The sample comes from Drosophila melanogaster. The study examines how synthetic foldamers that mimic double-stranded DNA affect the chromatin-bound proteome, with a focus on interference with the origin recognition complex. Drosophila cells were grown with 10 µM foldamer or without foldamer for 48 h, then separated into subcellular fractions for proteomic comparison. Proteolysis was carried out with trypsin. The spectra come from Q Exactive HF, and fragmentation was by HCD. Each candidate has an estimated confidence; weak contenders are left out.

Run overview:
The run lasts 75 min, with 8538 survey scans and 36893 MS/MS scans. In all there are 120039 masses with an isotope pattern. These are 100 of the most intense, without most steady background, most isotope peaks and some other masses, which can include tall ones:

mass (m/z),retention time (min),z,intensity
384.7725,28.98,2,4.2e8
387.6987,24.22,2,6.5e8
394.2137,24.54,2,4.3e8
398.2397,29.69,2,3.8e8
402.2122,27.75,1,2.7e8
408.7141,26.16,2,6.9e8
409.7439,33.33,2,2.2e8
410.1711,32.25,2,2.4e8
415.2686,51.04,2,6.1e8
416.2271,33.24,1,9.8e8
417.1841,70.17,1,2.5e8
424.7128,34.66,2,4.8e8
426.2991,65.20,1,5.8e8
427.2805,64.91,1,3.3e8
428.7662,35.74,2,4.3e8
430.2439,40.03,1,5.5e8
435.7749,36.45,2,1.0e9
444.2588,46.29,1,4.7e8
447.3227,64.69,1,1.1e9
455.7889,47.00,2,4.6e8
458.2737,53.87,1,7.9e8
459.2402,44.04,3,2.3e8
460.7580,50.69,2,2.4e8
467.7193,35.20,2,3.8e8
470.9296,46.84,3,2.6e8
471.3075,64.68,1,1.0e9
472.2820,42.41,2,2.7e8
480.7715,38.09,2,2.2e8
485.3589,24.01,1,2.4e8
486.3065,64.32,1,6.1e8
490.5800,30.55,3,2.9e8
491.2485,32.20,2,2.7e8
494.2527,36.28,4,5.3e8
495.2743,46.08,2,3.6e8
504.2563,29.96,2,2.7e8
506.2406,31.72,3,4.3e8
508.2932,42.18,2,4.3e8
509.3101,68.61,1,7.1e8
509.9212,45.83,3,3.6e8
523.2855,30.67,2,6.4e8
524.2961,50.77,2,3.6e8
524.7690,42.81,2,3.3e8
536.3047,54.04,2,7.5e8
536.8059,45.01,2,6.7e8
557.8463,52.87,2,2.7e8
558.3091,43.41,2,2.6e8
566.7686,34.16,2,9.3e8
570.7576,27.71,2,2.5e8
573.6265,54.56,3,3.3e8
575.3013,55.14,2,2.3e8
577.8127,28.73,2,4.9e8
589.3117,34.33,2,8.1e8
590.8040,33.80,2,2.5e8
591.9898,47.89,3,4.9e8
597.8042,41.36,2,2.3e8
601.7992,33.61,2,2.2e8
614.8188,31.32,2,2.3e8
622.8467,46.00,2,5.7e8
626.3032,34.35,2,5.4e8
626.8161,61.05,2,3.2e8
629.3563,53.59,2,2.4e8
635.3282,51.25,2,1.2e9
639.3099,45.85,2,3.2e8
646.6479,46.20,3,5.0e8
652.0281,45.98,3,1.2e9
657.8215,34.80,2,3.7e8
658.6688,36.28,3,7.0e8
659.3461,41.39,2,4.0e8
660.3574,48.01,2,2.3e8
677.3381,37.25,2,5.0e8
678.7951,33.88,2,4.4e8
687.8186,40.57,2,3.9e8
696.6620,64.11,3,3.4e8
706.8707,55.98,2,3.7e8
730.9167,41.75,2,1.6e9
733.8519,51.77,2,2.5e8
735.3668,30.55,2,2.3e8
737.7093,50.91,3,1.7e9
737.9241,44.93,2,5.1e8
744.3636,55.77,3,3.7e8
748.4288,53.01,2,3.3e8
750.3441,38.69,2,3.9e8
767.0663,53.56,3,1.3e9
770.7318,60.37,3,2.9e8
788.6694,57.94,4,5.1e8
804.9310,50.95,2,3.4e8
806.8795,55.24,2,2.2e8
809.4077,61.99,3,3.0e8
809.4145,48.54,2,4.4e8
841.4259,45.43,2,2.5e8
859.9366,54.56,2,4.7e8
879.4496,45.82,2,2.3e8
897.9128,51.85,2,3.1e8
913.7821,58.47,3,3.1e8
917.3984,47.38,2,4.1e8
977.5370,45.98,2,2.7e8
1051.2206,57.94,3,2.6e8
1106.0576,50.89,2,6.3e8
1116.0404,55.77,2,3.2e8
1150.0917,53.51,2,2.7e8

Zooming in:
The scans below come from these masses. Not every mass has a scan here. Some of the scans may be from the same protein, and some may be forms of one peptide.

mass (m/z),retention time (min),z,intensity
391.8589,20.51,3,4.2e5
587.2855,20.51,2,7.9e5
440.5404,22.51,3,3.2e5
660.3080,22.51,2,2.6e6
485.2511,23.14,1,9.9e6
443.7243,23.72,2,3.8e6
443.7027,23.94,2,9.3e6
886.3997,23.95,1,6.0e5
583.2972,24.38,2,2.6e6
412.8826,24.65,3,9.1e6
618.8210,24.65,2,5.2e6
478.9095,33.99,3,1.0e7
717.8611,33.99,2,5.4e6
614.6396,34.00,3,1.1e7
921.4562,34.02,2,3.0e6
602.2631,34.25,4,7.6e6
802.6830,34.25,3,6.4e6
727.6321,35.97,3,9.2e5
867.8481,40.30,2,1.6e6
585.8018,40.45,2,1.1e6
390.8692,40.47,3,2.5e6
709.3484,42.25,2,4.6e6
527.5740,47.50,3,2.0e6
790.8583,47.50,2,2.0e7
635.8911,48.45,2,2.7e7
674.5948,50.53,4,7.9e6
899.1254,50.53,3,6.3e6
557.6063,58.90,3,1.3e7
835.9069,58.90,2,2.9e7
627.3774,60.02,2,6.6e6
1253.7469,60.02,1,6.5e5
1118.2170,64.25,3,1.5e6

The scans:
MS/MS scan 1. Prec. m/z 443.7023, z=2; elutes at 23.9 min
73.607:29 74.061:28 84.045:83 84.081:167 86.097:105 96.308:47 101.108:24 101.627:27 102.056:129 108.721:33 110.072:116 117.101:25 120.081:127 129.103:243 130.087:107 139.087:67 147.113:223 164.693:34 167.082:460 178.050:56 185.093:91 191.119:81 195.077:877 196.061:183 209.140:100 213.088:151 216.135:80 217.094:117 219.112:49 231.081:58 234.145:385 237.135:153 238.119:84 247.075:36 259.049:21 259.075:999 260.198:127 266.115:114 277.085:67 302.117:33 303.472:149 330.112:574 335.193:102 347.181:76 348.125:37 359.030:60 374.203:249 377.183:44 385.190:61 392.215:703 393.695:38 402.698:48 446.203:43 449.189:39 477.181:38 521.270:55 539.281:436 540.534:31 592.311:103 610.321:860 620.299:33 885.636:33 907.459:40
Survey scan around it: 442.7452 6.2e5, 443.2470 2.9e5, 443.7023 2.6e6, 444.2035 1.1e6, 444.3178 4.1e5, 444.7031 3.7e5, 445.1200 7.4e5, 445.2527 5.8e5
Peak annotations:
147.113,y(1) +K
234.145,y(2) +S
335.193,y(3) +T
392.215,y(4) +G
539.281,y(5) +F
610.321,y(6) +A
277.085,b(2) +EM[+15.9949]
348.125,b(3) +A
129.103,y(1)-H2O
130.087,y(1)-NH3
216.135,y(2)-H2O
374.203,y(4)-H2O
521.270,y(5)-H2O
592.311,y(6)-H2O
213.088,b(2)-CH4SO
259.075,b(2)-H2O
330.112,b(3)-H2O
477.181,b(4)-H2O
102.056,a(1)
191.119,int AF-CO
219.112,int AF
377.183,int AFGT
74.061,Imm-T
84.045,Imm-E-H2O
84.081,Imm-K-NH3
101.108,Imm-K
120.081,Imm-F
Proposed peptide: EM[+15.9949]AFGTSK
Estimated probability: 99%
Source protein: T-complex protein 1 subunit epsilon (CCT5, Q7KKI0)

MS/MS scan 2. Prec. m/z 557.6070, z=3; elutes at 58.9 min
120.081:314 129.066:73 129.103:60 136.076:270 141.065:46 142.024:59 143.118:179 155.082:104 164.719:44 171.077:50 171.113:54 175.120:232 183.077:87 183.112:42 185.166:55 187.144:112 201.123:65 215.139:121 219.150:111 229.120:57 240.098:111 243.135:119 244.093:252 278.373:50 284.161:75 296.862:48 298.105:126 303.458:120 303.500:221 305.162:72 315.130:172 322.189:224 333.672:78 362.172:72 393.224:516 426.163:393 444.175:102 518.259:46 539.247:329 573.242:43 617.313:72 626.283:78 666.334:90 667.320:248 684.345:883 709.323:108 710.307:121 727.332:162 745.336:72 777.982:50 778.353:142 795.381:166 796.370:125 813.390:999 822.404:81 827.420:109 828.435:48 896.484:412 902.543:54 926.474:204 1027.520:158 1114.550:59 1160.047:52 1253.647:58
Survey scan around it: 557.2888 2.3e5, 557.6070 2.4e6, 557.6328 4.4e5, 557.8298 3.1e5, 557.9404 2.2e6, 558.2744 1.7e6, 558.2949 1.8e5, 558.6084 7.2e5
Peak annotations:
175.120,y(1) +R
322.189,y(2) +F
393.224,y(3) +A
684.345,y(5) +QY
813.390,y(6) +E
926.474,y(7) +L
1027.520,y(8) +T
1114.550,y(9) +S
444.175,b(4)
745.336,b(7) +LST
305.162,y(2)-NH3
667.320,y(5)-NH3
795.381,y(6)-H2O
796.370,y(6)-NH3
183.077,b(2)-H2O
298.105,b(3)-H2O
426.163,b(4)-H2O
539.247,b(5)-H2O
626.283,b(6)-H2O
727.332,b(7)-H2O
183.112,int LS-H2O
187.144,int TL-CO
201.123,int LS
215.139,int TL
243.135,int LE
244.093,int DQ
315.130,int ADQ
120.081,Imm-F
136.076,Imm-Y
Proposed peptide: EADQLSTLEQYAFR
Estimated probability: 99%
Source protein: T-complex protein 1 subunit epsilon (CCT5, Q7KKI0)

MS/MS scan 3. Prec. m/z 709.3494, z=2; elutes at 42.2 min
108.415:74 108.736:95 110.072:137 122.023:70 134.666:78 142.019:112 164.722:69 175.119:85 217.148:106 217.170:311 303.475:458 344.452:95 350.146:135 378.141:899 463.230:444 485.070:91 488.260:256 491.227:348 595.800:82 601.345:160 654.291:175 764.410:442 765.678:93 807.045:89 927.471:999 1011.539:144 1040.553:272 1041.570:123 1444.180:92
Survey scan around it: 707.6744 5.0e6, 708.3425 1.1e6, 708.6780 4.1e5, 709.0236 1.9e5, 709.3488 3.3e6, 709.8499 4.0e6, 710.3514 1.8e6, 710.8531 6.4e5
Peak annotations:
175.119,y(1) +R
488.260,y(5)
601.345,y(6) +I
764.410,y(7) +Y
927.471,y(8) +Y
1040.553,y(9) +I
378.141,b(3) +[-17.0265]-QEH
491.227,b(4) +I
654.291,b(5) +Y
350.146,a(3)
463.230,a(4)
110.072,Imm-H
Proposed peptide: [-17.0265]-QEHIYYIAGANR
Estimated probability: 99%
Source protein: Heat shock protein 83 (Gp93, Q9VAY2)

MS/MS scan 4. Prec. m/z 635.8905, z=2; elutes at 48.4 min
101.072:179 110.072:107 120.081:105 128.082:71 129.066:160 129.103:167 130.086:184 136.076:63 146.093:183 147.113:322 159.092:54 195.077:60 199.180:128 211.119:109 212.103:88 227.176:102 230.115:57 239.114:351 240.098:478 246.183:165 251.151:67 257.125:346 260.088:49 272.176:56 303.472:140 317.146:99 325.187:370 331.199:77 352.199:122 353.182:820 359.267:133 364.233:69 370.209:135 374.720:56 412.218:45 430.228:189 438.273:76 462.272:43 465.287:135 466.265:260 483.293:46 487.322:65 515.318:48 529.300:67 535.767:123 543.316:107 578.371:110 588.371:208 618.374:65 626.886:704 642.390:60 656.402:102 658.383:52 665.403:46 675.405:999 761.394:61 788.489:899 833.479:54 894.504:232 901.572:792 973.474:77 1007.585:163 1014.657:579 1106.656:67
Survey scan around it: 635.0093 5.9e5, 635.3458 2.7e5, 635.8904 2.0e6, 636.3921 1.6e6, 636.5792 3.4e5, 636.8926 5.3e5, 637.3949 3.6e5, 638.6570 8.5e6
Peak annotations:
147.113,y(1) +K
246.183,y(2) +V
359.267,y(3) +L
487.322,y(4) +Q
588.371,y(5) +T
675.405,y(6) +S
788.489,y(7) +L
901.572,y(8) +L
1014.657,y(9) +I
257.125,b(2) +QQ
370.209,b(3) +I
483.293,b(4) +L
129.103,y(1)-H2O
130.086,y(1)-NH3
658.383,y(6)-NH3
239.114,b(2)-H2O
240.098,b(2)-NH3
352.199,b(3)-H2O
353.182,b(3)-NH3
465.287,b(4)-H2O
466.265,b(4)-NH3
578.371,b(5)-H2O
665.403,b(6)-H2O
894.504,b(8)-H2O
1007.585,b(9)-H2O
1106.656,b(10)-H2O
101.072,a(1)
626.886,p-H2O 2+
199.180,int IL-CO
212.103,int TQ-H2O
227.176,int IL
230.115,int TQ
317.146,int STQ
430.228,int LSTQ
Proposed peptide: QQILLSTQLVK
Estimated probability: 99%
Source protein: T-complex protein 1 subunit epsilon (CCT5, Q7KKI0)

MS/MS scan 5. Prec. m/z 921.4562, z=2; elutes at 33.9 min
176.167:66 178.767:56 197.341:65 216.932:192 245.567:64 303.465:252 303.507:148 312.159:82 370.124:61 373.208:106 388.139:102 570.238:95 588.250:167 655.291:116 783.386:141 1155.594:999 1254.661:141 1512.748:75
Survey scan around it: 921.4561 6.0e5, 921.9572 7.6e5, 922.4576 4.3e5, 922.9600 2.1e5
Peak annotations:
373.208,y(3) +PEK
1155.594,y(10)
1254.661,y(11) +V
1512.748,y(13) +EE
588.250,b(5)
312.159,b(3)-H2O
570.238,b(5)-H2O
370.124,int EEE-H2O
388.139,int EEE
655.291,int PVEEEA
Proposed peptide: TVEEEVPVEEEAKPEK
Estimated probability: 90%
Source protein: Heat shock protein 83 (Gp93, Q9VAY2)

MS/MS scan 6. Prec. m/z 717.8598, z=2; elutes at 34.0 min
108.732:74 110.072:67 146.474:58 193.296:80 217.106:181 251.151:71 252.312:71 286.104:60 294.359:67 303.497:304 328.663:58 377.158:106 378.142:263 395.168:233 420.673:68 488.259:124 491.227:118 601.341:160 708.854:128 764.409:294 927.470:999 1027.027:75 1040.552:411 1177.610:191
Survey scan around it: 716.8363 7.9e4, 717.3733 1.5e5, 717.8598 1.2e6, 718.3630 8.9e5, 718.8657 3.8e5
Relative to scan 3, this peptide measures about 17.02 Da heavier. Shared peaks include scan 3's y(5), y(6), y(7), y(8) and y(9). Shifted by that mass: that scan's b(3) to 395.168.
Peak annotations:
488.259,y(5)
601.341,y(6) +I
764.409,y(7) +Y
927.470,y(8) +Y
1040.552,y(9) +I
1177.610,y(10) +H
395.168,b(3) +QEH
377.158,b(3)-H2O
378.142,b(3)-NH3
491.227,b(4)-NH3
708.854,p-H2O 2+
251.151,int HI
110.072,Imm-H
Proposed peptide: QEHIYYIAGANR
Estimated probability: 99%
Source protein: Heat shock protein 83 (Gp93, Q9VAY2)

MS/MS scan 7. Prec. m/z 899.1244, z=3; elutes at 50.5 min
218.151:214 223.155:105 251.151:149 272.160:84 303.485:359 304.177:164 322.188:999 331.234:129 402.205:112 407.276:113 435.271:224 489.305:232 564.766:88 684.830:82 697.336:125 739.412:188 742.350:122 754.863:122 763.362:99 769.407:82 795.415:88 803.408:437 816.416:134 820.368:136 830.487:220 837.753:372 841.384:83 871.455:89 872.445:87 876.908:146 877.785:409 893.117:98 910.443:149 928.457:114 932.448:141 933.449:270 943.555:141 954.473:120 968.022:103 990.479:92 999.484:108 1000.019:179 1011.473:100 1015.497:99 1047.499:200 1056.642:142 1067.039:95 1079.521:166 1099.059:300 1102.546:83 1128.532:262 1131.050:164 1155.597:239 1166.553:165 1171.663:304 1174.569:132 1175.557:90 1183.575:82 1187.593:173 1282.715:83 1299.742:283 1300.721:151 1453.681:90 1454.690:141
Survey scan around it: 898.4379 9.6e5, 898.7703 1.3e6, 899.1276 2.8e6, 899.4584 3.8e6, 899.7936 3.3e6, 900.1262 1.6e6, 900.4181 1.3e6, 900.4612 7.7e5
Peak annotations:
218.151,y(2) +AK
331.234,y(3) +I
489.305,y(5) +GT
830.487,y(8) +NNL
943.555,y(9) +I
1056.642,y(10) +L
1171.663,y(11) +D
1299.742,y(12) +Q
871.455,y(16) 2+
1000.019,y(19) 2+ +SGI
1131.050,y(21) 2+ +M[+15.9949]D
1187.593,y(22) 2+ +I
837.753,y(23) 3+ +H
322.188,b(3) +ALH
435.271,b(4) +I
697.336,b(6) +M[+15.9949]D
841.384,b(8) +SG
954.473,b(9) +I
820.368,b(15) 2+
876.908,b(16) 2+ +L
933.449,b(17) 2+ +I
990.479,b(18) 2+ +N
1047.499,b(19) 2+ +N
1282.715,y(12)-NH3
968.022,y(19)-CH4SO 2+
1155.597,y(22)-CH4SO 2+
304.177,b(3)-H2O
1174.569,b(22)-NH3 2+
407.276,a(4)
893.117,p-H2O 3+
223.155,int LH-CO
251.151,int LH
272.160,int LGT
Proposed peptide: ALHIM[+15.9949]DSGIGM[+15.9949]THQDLINNLGTIAK
Estimated probability: 99%
Source protein: Heat shock protein 83 (Gp93, Q9VAY2)

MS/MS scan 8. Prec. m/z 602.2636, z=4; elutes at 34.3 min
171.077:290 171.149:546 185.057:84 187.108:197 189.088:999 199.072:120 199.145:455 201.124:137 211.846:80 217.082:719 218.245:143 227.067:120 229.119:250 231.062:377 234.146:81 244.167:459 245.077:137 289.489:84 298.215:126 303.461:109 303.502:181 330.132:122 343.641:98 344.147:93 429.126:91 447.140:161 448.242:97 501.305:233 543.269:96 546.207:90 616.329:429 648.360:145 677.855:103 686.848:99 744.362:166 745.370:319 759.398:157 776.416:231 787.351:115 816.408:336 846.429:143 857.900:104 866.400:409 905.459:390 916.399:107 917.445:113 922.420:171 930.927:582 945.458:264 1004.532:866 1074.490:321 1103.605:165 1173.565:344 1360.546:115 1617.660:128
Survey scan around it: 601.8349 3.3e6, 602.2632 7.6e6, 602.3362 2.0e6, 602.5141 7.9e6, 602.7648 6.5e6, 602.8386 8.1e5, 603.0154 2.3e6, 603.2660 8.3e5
Peak annotations:
244.167,y(2) +PK
501.305,y(4) +EK
616.329,y(5) +D
745.370,y(6) +E
816.408,y(7) +A
945.458,y(8) +E
1074.490,y(9) +E
1173.565,y(10) +V
686.848,y(12) 2+ +AK
744.362,y(13) 2+ +D
866.400,y(15) 2+ +DE
930.927,y(16) 2+ +E
217.082,b(2) +SE
447.140,b(4) +DD
546.207,b(5) +V
677.855,y(12)-H2O 2+
857.900,y(15)-NH3 2+
922.420,y(16)-NH3 2+
199.072,b(2)-H2O
429.126,b(4)-H2O
189.088,a(2)
201.124,int VE-CO
227.067,int ED-H2O
229.119,int VE
231.062,int DD
245.077,int ED
330.132,int DDV
344.147,int DVE
Proposed peptide: SEDDVEDEDAKVEEAEDEKPK
Estimated probability: 99%
Source protein: Heat shock protein 83 (Gp93, Q9VAY2)
Likely interfering peptide: VVVEQTVDVSK (2+, m/z 601.83): b(2) 199.145, y(2) 234.146, b(3) 298.215, y(4) 448.242, y(6) 648.360, y(7) 776.416, y(8) 905.459, y(9) 1004.532

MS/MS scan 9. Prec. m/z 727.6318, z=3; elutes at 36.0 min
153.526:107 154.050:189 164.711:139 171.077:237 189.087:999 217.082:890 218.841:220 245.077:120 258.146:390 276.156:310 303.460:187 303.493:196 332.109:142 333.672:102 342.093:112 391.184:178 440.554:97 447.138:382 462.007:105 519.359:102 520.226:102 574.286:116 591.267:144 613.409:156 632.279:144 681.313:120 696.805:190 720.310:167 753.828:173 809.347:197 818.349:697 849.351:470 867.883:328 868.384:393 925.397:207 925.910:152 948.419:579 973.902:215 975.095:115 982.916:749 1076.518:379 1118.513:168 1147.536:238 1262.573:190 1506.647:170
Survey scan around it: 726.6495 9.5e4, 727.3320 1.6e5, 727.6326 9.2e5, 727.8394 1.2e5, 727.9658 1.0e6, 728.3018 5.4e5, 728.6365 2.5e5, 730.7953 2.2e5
Against scan 8, this peptide measures about 225.15 Da lighter. Shared peaks include scan 8's b(2) and b(4). Shifted by that mass: scan 8's y(4) to 276.156 (y(2) here), y(5) to 391.184 (y(3) here), y(6) to 520.226 (y(4) here), y(7) to 591.267 (y(5) here), y(8) to 720.310 (y(6) here).
Peak annotations:
276.156,y(2) +EK
391.184,y(3) +D
520.226,y(4) +E
591.267,y(5) +A
720.310,y(6) +E
849.351,y(7) +E
948.419,y(8) +V
1076.518,y(9) +K
574.286,y(10) 2+ +A
1262.573,y(11) +D
1506.647,y(13) +DE
753.828,y(13) 2+
818.349,y(14) 2+ +E
867.883,y(15) 2+ +V
925.397,y(16) 2+ +D
982.916,y(17) 2+ +D
217.082,b(2) +SE
332.109,b(3) +D
447.138,b(4) +D
258.146,y(2)-H2O
809.347,y(14)-H2O 2+
973.902,y(17)-H2O 2+
189.087,a(2)
245.077,int ED
868.384,y(15) 2+ M+1
Proposed peptide: SEDDVEDEDAKVEEAEDEK
Estimated probability: 99%
Source protein: Heat shock protein 83 (Gp93, Q9VAY2)

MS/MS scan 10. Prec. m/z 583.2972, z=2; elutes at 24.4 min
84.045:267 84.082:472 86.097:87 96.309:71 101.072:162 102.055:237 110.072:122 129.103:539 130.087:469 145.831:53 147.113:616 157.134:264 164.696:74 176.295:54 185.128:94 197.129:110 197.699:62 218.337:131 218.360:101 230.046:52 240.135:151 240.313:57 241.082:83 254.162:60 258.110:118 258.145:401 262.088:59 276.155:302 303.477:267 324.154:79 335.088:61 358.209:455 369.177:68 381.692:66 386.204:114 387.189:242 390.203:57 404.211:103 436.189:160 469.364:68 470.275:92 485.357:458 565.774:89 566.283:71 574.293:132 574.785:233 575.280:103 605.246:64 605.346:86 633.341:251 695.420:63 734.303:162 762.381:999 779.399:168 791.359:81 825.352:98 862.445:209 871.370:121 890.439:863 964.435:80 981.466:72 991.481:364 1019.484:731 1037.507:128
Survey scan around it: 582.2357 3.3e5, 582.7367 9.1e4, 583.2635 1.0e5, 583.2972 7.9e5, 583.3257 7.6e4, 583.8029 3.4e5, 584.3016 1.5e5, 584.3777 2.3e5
Peak annotations:
147.113,y(1) +K
276.155,y(2) +E
404.211,y(3) +Q
825.352,y(6) +EYE
981.466,y(7) +R
185.128,b(2) +AL
470.275,b(4) +RE
633.341,b(5) +Y
762.381,b(6) +E
381.692,b(6) 2+
890.439,b(7) +Q
1019.484,b(8) +E
129.103,y(1)-H2O
130.087,y(1)-NH3
258.145,y(2)-H2O
386.204,y(3)-H2O
387.189,y(3)-NH3
964.435,y(7)-NH3
157.134,a(2)
605.346,a(5)
862.445,a(7)
991.481,a(8)
574.293,p-H2O 2+
574.785,p-NH3 2+
258.110,int EQ
84.045,Imm-E-H2O
84.082,Imm-K-NH3
86.097,Imm-L/I
101.072,Imm-Q
102.055,Imm-E
Proposed peptide: ALREYEQEK
Estimated probability: 99%
Source protein: T-complex protein 1 subunit epsilon (CCT5, Q7KKI0)

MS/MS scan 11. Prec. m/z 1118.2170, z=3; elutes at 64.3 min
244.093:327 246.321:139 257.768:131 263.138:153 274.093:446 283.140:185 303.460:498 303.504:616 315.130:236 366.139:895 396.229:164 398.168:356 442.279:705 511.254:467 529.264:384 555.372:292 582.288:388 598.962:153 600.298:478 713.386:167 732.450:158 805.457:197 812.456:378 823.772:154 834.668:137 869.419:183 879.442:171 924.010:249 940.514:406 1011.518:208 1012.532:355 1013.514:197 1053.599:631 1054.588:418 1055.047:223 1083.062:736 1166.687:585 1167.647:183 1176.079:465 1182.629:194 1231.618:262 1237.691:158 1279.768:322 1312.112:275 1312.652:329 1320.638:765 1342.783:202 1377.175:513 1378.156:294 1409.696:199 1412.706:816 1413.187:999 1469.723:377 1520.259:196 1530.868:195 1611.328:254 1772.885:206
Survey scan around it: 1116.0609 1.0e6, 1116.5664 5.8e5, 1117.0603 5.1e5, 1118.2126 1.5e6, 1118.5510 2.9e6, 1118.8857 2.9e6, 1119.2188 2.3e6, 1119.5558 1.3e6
Peak annotations:
442.279,y(4)
555.372,y(5) +L
812.456,y(7) +QE
940.514,y(8) +Q
1053.599,y(9) +L
1166.687,y(10) +L
1279.768,y(11) +L
1530.868,y(13) +NH
1083.062,y(19) 2+
1176.079,y(20) 2+ +W
1320.638,y(22) 2+ +C[+58.0055]Q
1377.175,y(23) 2+ +I
1412.706,y(24) 2+ +A
244.093,b(3) +DAG
315.130,b(4) +A
529.264,b(6) +TL
600.298,b(7) +A
713.386,b(8) +I
1231.618,y(21)-NH3 2+
1312.112,y(22)-NH3 2+
398.168,b(5)-H2O
511.254,b(6)-H2O
582.288,b(7)-H2O
Proposed peptide: DAGATLAIC[+58.0055]QWGFDDEANHLLLQQELPAVR
Estimated probability: 90%
Source protein: T-complex protein 1 subunit epsilon (CCT5, Q7KKI0)

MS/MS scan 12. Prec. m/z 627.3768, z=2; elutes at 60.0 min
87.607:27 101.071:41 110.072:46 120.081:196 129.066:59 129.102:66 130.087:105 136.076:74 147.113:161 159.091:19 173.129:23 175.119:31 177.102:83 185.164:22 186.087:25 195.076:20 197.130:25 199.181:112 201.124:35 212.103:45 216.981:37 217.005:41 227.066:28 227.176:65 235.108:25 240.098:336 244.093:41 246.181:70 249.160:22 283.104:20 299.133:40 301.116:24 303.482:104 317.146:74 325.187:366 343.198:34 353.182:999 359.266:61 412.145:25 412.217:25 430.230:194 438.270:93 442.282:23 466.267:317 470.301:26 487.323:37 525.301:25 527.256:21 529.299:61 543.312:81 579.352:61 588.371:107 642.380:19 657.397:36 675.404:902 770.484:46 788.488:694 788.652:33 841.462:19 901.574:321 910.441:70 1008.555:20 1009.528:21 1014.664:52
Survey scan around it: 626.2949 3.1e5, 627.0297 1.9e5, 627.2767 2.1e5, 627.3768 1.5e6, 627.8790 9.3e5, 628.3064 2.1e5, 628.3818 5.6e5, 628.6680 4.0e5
Against scan 4, this peptide measures about 17.03 Da lighter. The peaks in common include scan 4's y(2), y(3), y(4), y(5), y(6), y(7), y(8) and y(9). Shifted by that mass: scan 4's b(2) to 240.098, b(3) to 353.182, b(4) to 466.267.
Peak annotations:
147.113,y(1) +K
246.181,y(2) +V
359.266,y(3) +L
487.323,y(4) +Q
588.371,y(5) +T
675.404,y(6) +S
788.488,y(7) +L
901.574,y(8) +L
1014.664,y(9) +I
240.098,b(2) +[-17.0265]-QQ
353.182,b(3) +I
466.267,b(4) +L
579.352,b(5) +L
129.102,y(1)-H2O
130.087,y(1)-NH3
470.301,y(4)-NH3
657.397,y(6)-H2O
770.484,y(7)-H2O
442.282,y(8)-H2O 2+
212.103,a(2)
325.187,a(3)
438.270,a(4)
173.129,int LS-CO
199.181,int IL-CO
201.124,int LS
227.176,int IL
299.133,int STQ-H2O
317.146,int STQ
343.198,int TQL
430.230,int LSTQ
101.071,Imm-Q
Proposed peptide: [-17.0265]-QQILLSTQLVK
Estimated probability: 99%
Source protein: T-complex protein 1 subunit epsilon (CCT5, Q7KKI0)

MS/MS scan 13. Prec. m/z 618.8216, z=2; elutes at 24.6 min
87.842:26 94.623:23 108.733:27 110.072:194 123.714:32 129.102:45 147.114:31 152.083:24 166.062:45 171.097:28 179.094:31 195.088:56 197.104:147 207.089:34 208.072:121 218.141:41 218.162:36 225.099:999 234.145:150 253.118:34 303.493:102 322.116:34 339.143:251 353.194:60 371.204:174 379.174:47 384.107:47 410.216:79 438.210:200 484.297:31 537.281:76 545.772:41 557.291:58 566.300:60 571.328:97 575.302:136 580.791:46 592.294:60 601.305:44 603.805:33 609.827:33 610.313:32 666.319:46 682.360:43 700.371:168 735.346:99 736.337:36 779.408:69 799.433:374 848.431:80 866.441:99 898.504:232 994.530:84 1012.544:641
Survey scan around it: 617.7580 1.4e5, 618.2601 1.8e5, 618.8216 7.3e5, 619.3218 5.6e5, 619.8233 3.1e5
Peak annotations:
147.114,y(1) +K
234.145,y(2) +S
371.204,y(3) +H
484.297,y(4) +L
571.328,y(5) +S
700.371,y(6) +E
799.433,y(7) +V
898.504,y(8) +V
1012.544,y(9) +N
575.302,y(10) 2+ +H
225.099,b(2) +SH
339.143,b(3) +N
438.210,b(4) +V
537.281,b(5) +V
666.319,b(6) +E
866.441,b(8) +SL
545.772,b(10) 2+ +HS
129.102,y(1)-H2O
353.194,y(3)-H2O
682.360,y(6)-H2O
994.530,y(9)-H2O
566.300,y(10)-H2O 2+
207.089,b(2)-H2O
322.116,b(3)-NH3
735.346,b(7)-H2O
736.337,b(7)-NH3
848.431,b(8)-H2O
197.104,a(2)
410.216,a(4)
609.827,p-H2O 2+
610.313,p-NH3 2+
110.072,Imm-H
Proposed peptide: SHNVVESLHSK
Estimated probability: 99%
Source protein: T-complex protein 1 subunit epsilon (CCT5, Q7KKI0)

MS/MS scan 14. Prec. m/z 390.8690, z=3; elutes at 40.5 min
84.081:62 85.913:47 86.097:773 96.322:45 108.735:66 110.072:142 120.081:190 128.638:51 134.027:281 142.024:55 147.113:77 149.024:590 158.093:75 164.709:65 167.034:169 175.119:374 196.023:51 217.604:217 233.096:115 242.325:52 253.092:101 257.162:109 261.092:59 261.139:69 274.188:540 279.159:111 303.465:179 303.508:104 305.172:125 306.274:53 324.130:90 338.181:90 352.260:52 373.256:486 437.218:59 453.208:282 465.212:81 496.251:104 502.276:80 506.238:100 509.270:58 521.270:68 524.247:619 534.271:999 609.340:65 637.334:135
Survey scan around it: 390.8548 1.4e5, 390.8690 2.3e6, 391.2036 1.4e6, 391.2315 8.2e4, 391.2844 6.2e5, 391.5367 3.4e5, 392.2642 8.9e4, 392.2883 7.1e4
Peak annotations:
175.119,y(1) +R
274.188,y(2) +V
373.256,y(3) +V
534.271,y(4) +C[+58.0055]
338.181,b(3) +SIH
453.208,b(4) +D
524.247,b(5) +A
637.334,b(6) +I
158.093,y(1)-NH3
257.162,y(2)-NH3
506.238,b(5)-H2O
496.251,a(5)
609.340,a(6)
233.096,int C[+58.0055]V-CO
253.092,int HD
261.092,int C[+58.0055]V
324.130,int HDA
437.218,int IHDA
86.097,Imm-L/I
110.072,Imm-H
Proposed peptide: SIHDAIC[+58.0055]VVR
Estimated probability: 45%
Other contenders: SLHDALC[+58.0055]VVR - 45%
Leucine and isoleucine cannot be told apart here.
Source protein: T-complex protein 1 subunit epsilon (CCT5, Q7KKI0)

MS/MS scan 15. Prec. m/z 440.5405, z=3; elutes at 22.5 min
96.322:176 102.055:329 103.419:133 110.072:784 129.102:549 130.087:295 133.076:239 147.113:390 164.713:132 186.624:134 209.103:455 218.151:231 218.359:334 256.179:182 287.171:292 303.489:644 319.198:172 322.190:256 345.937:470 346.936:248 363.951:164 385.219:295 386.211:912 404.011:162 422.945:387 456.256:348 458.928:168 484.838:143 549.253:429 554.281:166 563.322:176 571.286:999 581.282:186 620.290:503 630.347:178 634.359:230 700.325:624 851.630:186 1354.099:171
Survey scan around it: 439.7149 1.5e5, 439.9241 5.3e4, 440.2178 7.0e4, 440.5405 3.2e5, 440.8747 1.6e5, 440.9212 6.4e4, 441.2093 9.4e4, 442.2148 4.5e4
Peak annotations:
147.113,y(1) +K
218.151,y(2) +A
319.198,y(3) +T
549.253,y(5) +DD
620.290,y(6) +A
256.179,b(2) +RV
385.219,b(3) +E
456.256,b(4) +A
571.286,b(5) +D
700.325,b(6) +E
129.102,y(1)-H2O
130.087,y(1)-NH3
209.103,y(4)-NH3 2+
102.055,Imm-E
Proposed peptide: RVEADEADDTAK
Estimated probability: 99%
Source protein: Heat shock protein 83 (Gp93, Q9VAY2)

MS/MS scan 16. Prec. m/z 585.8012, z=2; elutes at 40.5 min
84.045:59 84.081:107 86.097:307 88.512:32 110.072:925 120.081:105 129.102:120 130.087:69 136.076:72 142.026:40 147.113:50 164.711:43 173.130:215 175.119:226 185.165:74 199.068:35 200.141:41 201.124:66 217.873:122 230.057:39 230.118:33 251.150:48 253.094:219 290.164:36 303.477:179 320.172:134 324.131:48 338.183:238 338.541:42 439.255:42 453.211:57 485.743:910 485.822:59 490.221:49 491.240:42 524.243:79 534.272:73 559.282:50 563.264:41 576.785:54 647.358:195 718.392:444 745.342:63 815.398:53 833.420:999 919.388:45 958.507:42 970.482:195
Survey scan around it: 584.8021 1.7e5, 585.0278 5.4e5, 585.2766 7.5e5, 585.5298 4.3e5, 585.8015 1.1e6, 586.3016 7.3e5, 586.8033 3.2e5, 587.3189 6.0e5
Peak annotations:
175.119,y(1) +R
534.272,y(4) +C[+58.0055]VV
647.358,y(5) +I
718.392,y(6) +A
833.420,y(7) +D
970.482,y(8) +H
485.743,y(8) 2+
201.124,b(2) +SI
338.183,b(3) +H
453.211,b(4) +D
524.243,b(5) +A
320.172,b(3)-H2O
173.130,a(2)
251.150,int IH
253.094,int HD
324.131,int HDA
86.097,Imm-L/I
110.072,Imm-H
Proposed peptide: SIHDAIC[+58.0055]VVR
Estimated probability: 45%
Other contenders: SLHDALC[+58.0055]VVR - 45%
Leucine and isoleucine cannot be told apart here.
Source protein: T-complex protein 1 subunit epsilon (CCT5, Q7KKI0)

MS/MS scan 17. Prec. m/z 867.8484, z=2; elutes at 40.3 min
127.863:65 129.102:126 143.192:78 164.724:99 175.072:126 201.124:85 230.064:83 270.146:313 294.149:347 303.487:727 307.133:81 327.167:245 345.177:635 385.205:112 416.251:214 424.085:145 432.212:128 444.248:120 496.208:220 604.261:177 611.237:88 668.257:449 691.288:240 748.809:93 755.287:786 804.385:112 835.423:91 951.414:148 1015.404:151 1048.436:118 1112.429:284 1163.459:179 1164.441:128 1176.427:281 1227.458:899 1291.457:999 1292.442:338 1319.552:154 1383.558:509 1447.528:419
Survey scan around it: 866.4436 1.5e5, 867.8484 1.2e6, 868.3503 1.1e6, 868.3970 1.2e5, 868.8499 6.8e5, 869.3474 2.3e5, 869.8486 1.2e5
Peak annotations:
294.149,y(2) +M[+15.9949]K
496.208,y(4) +SD
611.237,y(5) +D
668.257,y(6) +G
755.287,y(7) +S
1015.404,y(9) +M[+15.9949]L
1176.427,y(10) +C[+58.0055]
1291.457,y(11) +D
1447.528,y(13) +GV
175.072,b(2) +SS
345.177,b(4) +LG
444.248,b(5) +V
129.102,y(1)-H2O
432.212,y(4)-CH4SO
604.261,y(6)-CH4SO
691.288,y(7)-CH4SO
951.414,y(9)-CH4SO
1112.429,y(10)-CH4SO
1227.458,y(11)-CH4SO
270.146,b(3)-H2O
327.167,b(4)-H2O
416.251,a(5)
201.124,int SL
424.085,int DC[+58.0055]M[+15.9949]
Proposed peptide: SSLGVDC[+58.0055]M[+15.9949]LSGDSDM[+15.9949]K
Estimated probability: 90%
Source protein: T-complex protein 1 subunit epsilon (CCT5, Q7KKI0)

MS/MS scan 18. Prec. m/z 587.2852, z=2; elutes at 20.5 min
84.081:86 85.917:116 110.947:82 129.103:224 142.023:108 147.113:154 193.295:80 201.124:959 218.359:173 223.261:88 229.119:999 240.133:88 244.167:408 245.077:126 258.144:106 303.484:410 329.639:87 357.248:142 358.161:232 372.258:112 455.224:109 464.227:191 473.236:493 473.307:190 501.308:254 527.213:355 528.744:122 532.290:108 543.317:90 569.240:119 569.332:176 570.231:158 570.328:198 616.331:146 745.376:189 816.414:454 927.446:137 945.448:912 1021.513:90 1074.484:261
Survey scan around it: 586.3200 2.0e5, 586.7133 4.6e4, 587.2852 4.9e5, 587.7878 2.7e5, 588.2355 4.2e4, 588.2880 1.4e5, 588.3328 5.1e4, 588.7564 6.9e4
Relative to scan 8, this peptide measures about 1232.47 Da lighter. The peaks in common include scan 8's y(2), y(4), y(5), y(6), y(7), y(8) and y(9).
Peak annotations:
147.113,y(1) +K
244.167,y(2) +P
372.258,y(3) +K
501.308,y(4) +E
616.331,y(5) +D
745.376,y(6) +E
816.414,y(7) +A
945.448,y(8) +E
473.236,y(8) 2+
1074.484,y(9) +E
229.119,b(2) +VE
358.161,b(3) +E
129.103,y(1)-H2O
927.446,y(8)-H2O
464.227,y(8)-H2O 2+
528.744,y(9)-H2O 2+
201.124,a(2)
240.133,int EK-H2O
245.077,int ED
258.144,int EK
84.081,Imm-K-NH3
Proposed peptide: VEEAEDEKPK
Estimated probability: 99%
Source protein: Heat shock protein 83 (Gp93, Q9VAY2)

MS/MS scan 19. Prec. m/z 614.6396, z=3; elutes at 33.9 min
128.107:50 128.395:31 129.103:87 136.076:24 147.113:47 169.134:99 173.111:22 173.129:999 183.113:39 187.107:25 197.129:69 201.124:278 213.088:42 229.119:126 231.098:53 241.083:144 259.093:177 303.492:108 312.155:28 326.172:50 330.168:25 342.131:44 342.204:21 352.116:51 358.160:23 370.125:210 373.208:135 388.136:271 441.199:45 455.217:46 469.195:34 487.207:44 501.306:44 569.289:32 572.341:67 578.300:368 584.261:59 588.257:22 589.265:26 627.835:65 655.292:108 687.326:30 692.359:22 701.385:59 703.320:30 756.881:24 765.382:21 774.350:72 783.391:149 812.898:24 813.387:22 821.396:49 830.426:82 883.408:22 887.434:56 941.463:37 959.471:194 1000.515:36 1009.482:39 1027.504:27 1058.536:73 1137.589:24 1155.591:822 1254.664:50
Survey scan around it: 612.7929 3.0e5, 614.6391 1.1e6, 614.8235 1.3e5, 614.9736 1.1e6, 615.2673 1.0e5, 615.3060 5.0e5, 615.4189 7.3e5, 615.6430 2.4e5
The same neutral mass as scan 5, in a different charge state and at about the same time. Shared peaks include scan 5's b(5), y(3), y(10) and y(11).
Peak annotations:
147.113,y(1) +K
373.208,y(3) +PE
187.107,y(3) 2+
501.306,y(4) +K
572.341,y(5) +A
701.385,y(6) +E
830.426,y(7) +E
959.471,y(8) +E
1058.536,y(9) +V
1155.591,y(10) +P
578.300,y(10) 2+
1254.664,y(11) +V
627.835,y(11) 2+
692.359,y(12) 2+ +E
756.881,y(13) 2+ +E
821.396,y(14) 2+ +E
201.124,b(2) +TV
330.168,b(3) +E
588.257,b(5) +EE
687.326,b(6) +V
129.103,y(1)-H2O
813.387,y(7)-NH3
941.463,y(8)-H2O
1137.589,y(10)-H2O
569.289,y(10)-H2O 2+
812.898,y(14)-NH3 2+
183.113,b(2)-H2O
312.155,b(3)-H2O
441.199,b(4)-H2O
173.129,a(2)
169.134,int VP-CO
197.129,int VP
229.119,int VE
231.098,int EE-CO
241.083,int EE-H2O
259.093,int EE
326.172,int EVP
358.160,int VEE
370.125,int EEE-H2O
388.136,int EEE
455.217,int EEVP
487.207,int VEEE
584.261,int PVEEE
655.292,int PVEEEA
Proposed peptide: TVEEEVPVEEEAKPEK
Estimated probability: 99%
Source protein: Heat shock protein 83 (Gp93, Q9VAY2)

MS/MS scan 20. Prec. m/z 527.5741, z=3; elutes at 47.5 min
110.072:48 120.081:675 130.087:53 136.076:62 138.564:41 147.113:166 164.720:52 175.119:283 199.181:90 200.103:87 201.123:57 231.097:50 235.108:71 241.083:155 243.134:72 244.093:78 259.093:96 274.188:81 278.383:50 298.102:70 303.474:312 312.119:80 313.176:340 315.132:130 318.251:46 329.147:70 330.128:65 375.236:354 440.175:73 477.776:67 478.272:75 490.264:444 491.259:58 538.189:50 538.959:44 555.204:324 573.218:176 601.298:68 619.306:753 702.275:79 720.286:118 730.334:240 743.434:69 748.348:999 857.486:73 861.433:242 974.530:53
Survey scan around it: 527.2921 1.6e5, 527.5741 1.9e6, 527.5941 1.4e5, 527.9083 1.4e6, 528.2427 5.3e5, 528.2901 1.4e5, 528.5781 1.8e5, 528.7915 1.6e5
Peak annotations:
175.119,y(1) +R
274.188,y(2) +V
375.236,y(3) +T
490.264,y(4) +D
619.306,y(5) +E
748.348,y(6) +E
861.433,y(7) +L
259.093,b(2) +EE
330.128,b(3) +A
573.218,b(5) +QD
720.286,b(6) +F
601.298,y(5)-H2O
730.334,y(6)-H2O
241.083,b(2)-H2O
312.119,b(3)-H2O
440.175,b(4)-H2O
555.204,b(5)-H2O
702.275,b(6)-H2O
231.097,a(2)
200.103,int AQ
201.123,int TV
243.134,int LE
244.093,int QD
315.132,int AQD
329.147,int EAQ
120.081,Imm-F
Proposed peptide: EEAQDFLEEDTVR
Estimated probability: 99%
Source protein: Heat shock protein 83 (Gp93, Q9VAY2)

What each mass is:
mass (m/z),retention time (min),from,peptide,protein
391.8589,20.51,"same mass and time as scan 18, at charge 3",VEEAEDEKPK,Gp93
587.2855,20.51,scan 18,VEEAEDEKPK,Gp93
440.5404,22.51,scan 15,RVEADEADDTAK,Gp93
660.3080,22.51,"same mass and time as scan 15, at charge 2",RVEADEADDTAK,Gp93
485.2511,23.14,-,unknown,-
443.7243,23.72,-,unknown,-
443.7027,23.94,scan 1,EM[+15.9949]AFGTSK,CCT5
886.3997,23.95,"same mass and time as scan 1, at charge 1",EM[+15.9949]AFGTSK,CCT5
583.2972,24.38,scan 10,ALREYEQEK,CCT5
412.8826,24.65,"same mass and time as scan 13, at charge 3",SHNVVESLHSK,CCT5
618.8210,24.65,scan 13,SHNVVESLHSK,CCT5
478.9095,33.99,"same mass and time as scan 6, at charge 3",QEHIYYIAGANR,Gp93
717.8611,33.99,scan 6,QEHIYYIAGANR,Gp93
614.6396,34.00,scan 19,TVEEEVPVEEEAKPEK,Gp93
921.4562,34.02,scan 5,TVEEEVPVEEEAKPEK,Gp93
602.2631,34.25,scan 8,SEDDVEDEDAKVEEAEDEKPK,Gp93
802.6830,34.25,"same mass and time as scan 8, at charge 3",SEDDVEDEDAKVEEAEDEKPK,Gp93
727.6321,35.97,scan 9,SEDDVEDEDAKVEEAEDEK,Gp93
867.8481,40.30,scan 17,SSLGVDC[+58.0055]M[+15.9949]LSGDSDM[+15.9949]K,CCT5
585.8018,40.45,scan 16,SIHDAIC[+58.0055]VVR (I or L uncertain),CCT5
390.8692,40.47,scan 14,SIHDAIC[+58.0055]VVR (I or L uncertain),CCT5
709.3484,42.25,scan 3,[-17.0265]-QEHIYYIAGANR,Gp93
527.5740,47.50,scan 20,EEAQDFLEEDTVR,Gp93
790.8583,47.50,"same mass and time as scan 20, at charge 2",EEAQDFLEEDTVR,Gp93
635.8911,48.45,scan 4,QQILLSTQLVK,CCT5
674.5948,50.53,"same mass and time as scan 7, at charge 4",ALHIM[+15.9949]DSGIGM[+15.9949]THQDLINNLGTIAK,Gp93
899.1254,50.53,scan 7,ALHIM[+15.9949]DSGIGM[+15.9949]THQDLINNLGTIAK,Gp93
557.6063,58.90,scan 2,EADQLSTLEQYAFR,CCT5
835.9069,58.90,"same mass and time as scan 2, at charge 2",EADQLSTLEQYAFR,CCT5
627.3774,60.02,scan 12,[-17.0265]-QQILLSTQLVK,CCT5
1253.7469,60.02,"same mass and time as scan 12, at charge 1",[-17.0265]-QQILLSTQLVK,CCT5
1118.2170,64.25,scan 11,DAGATLAIC[+58.0055]QWGFDDEANHLLLQQELPAVR,CCT5

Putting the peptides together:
- Scans 1, 2, 4, 10, 11, 12, 13, 14, 16 and 17: 8 peptides of T-complex protein 1 subunit epsilon (CCT5, Q7KKI0). These scans cover residues 277-285, 295-324, 362-369, 402-411, 437-450, 488-514 and 516-526 of its 542 residues.
- Scans 3, 5, 6, 7, 8, 9, 15, 18, 19 and 20: 8 peptides of Heat shock protein 83 (Gp93, Q9VAY2). These scans cover residues 143-167, 253-265, 286-322, 532-543 and 697-708 of its 787 residues.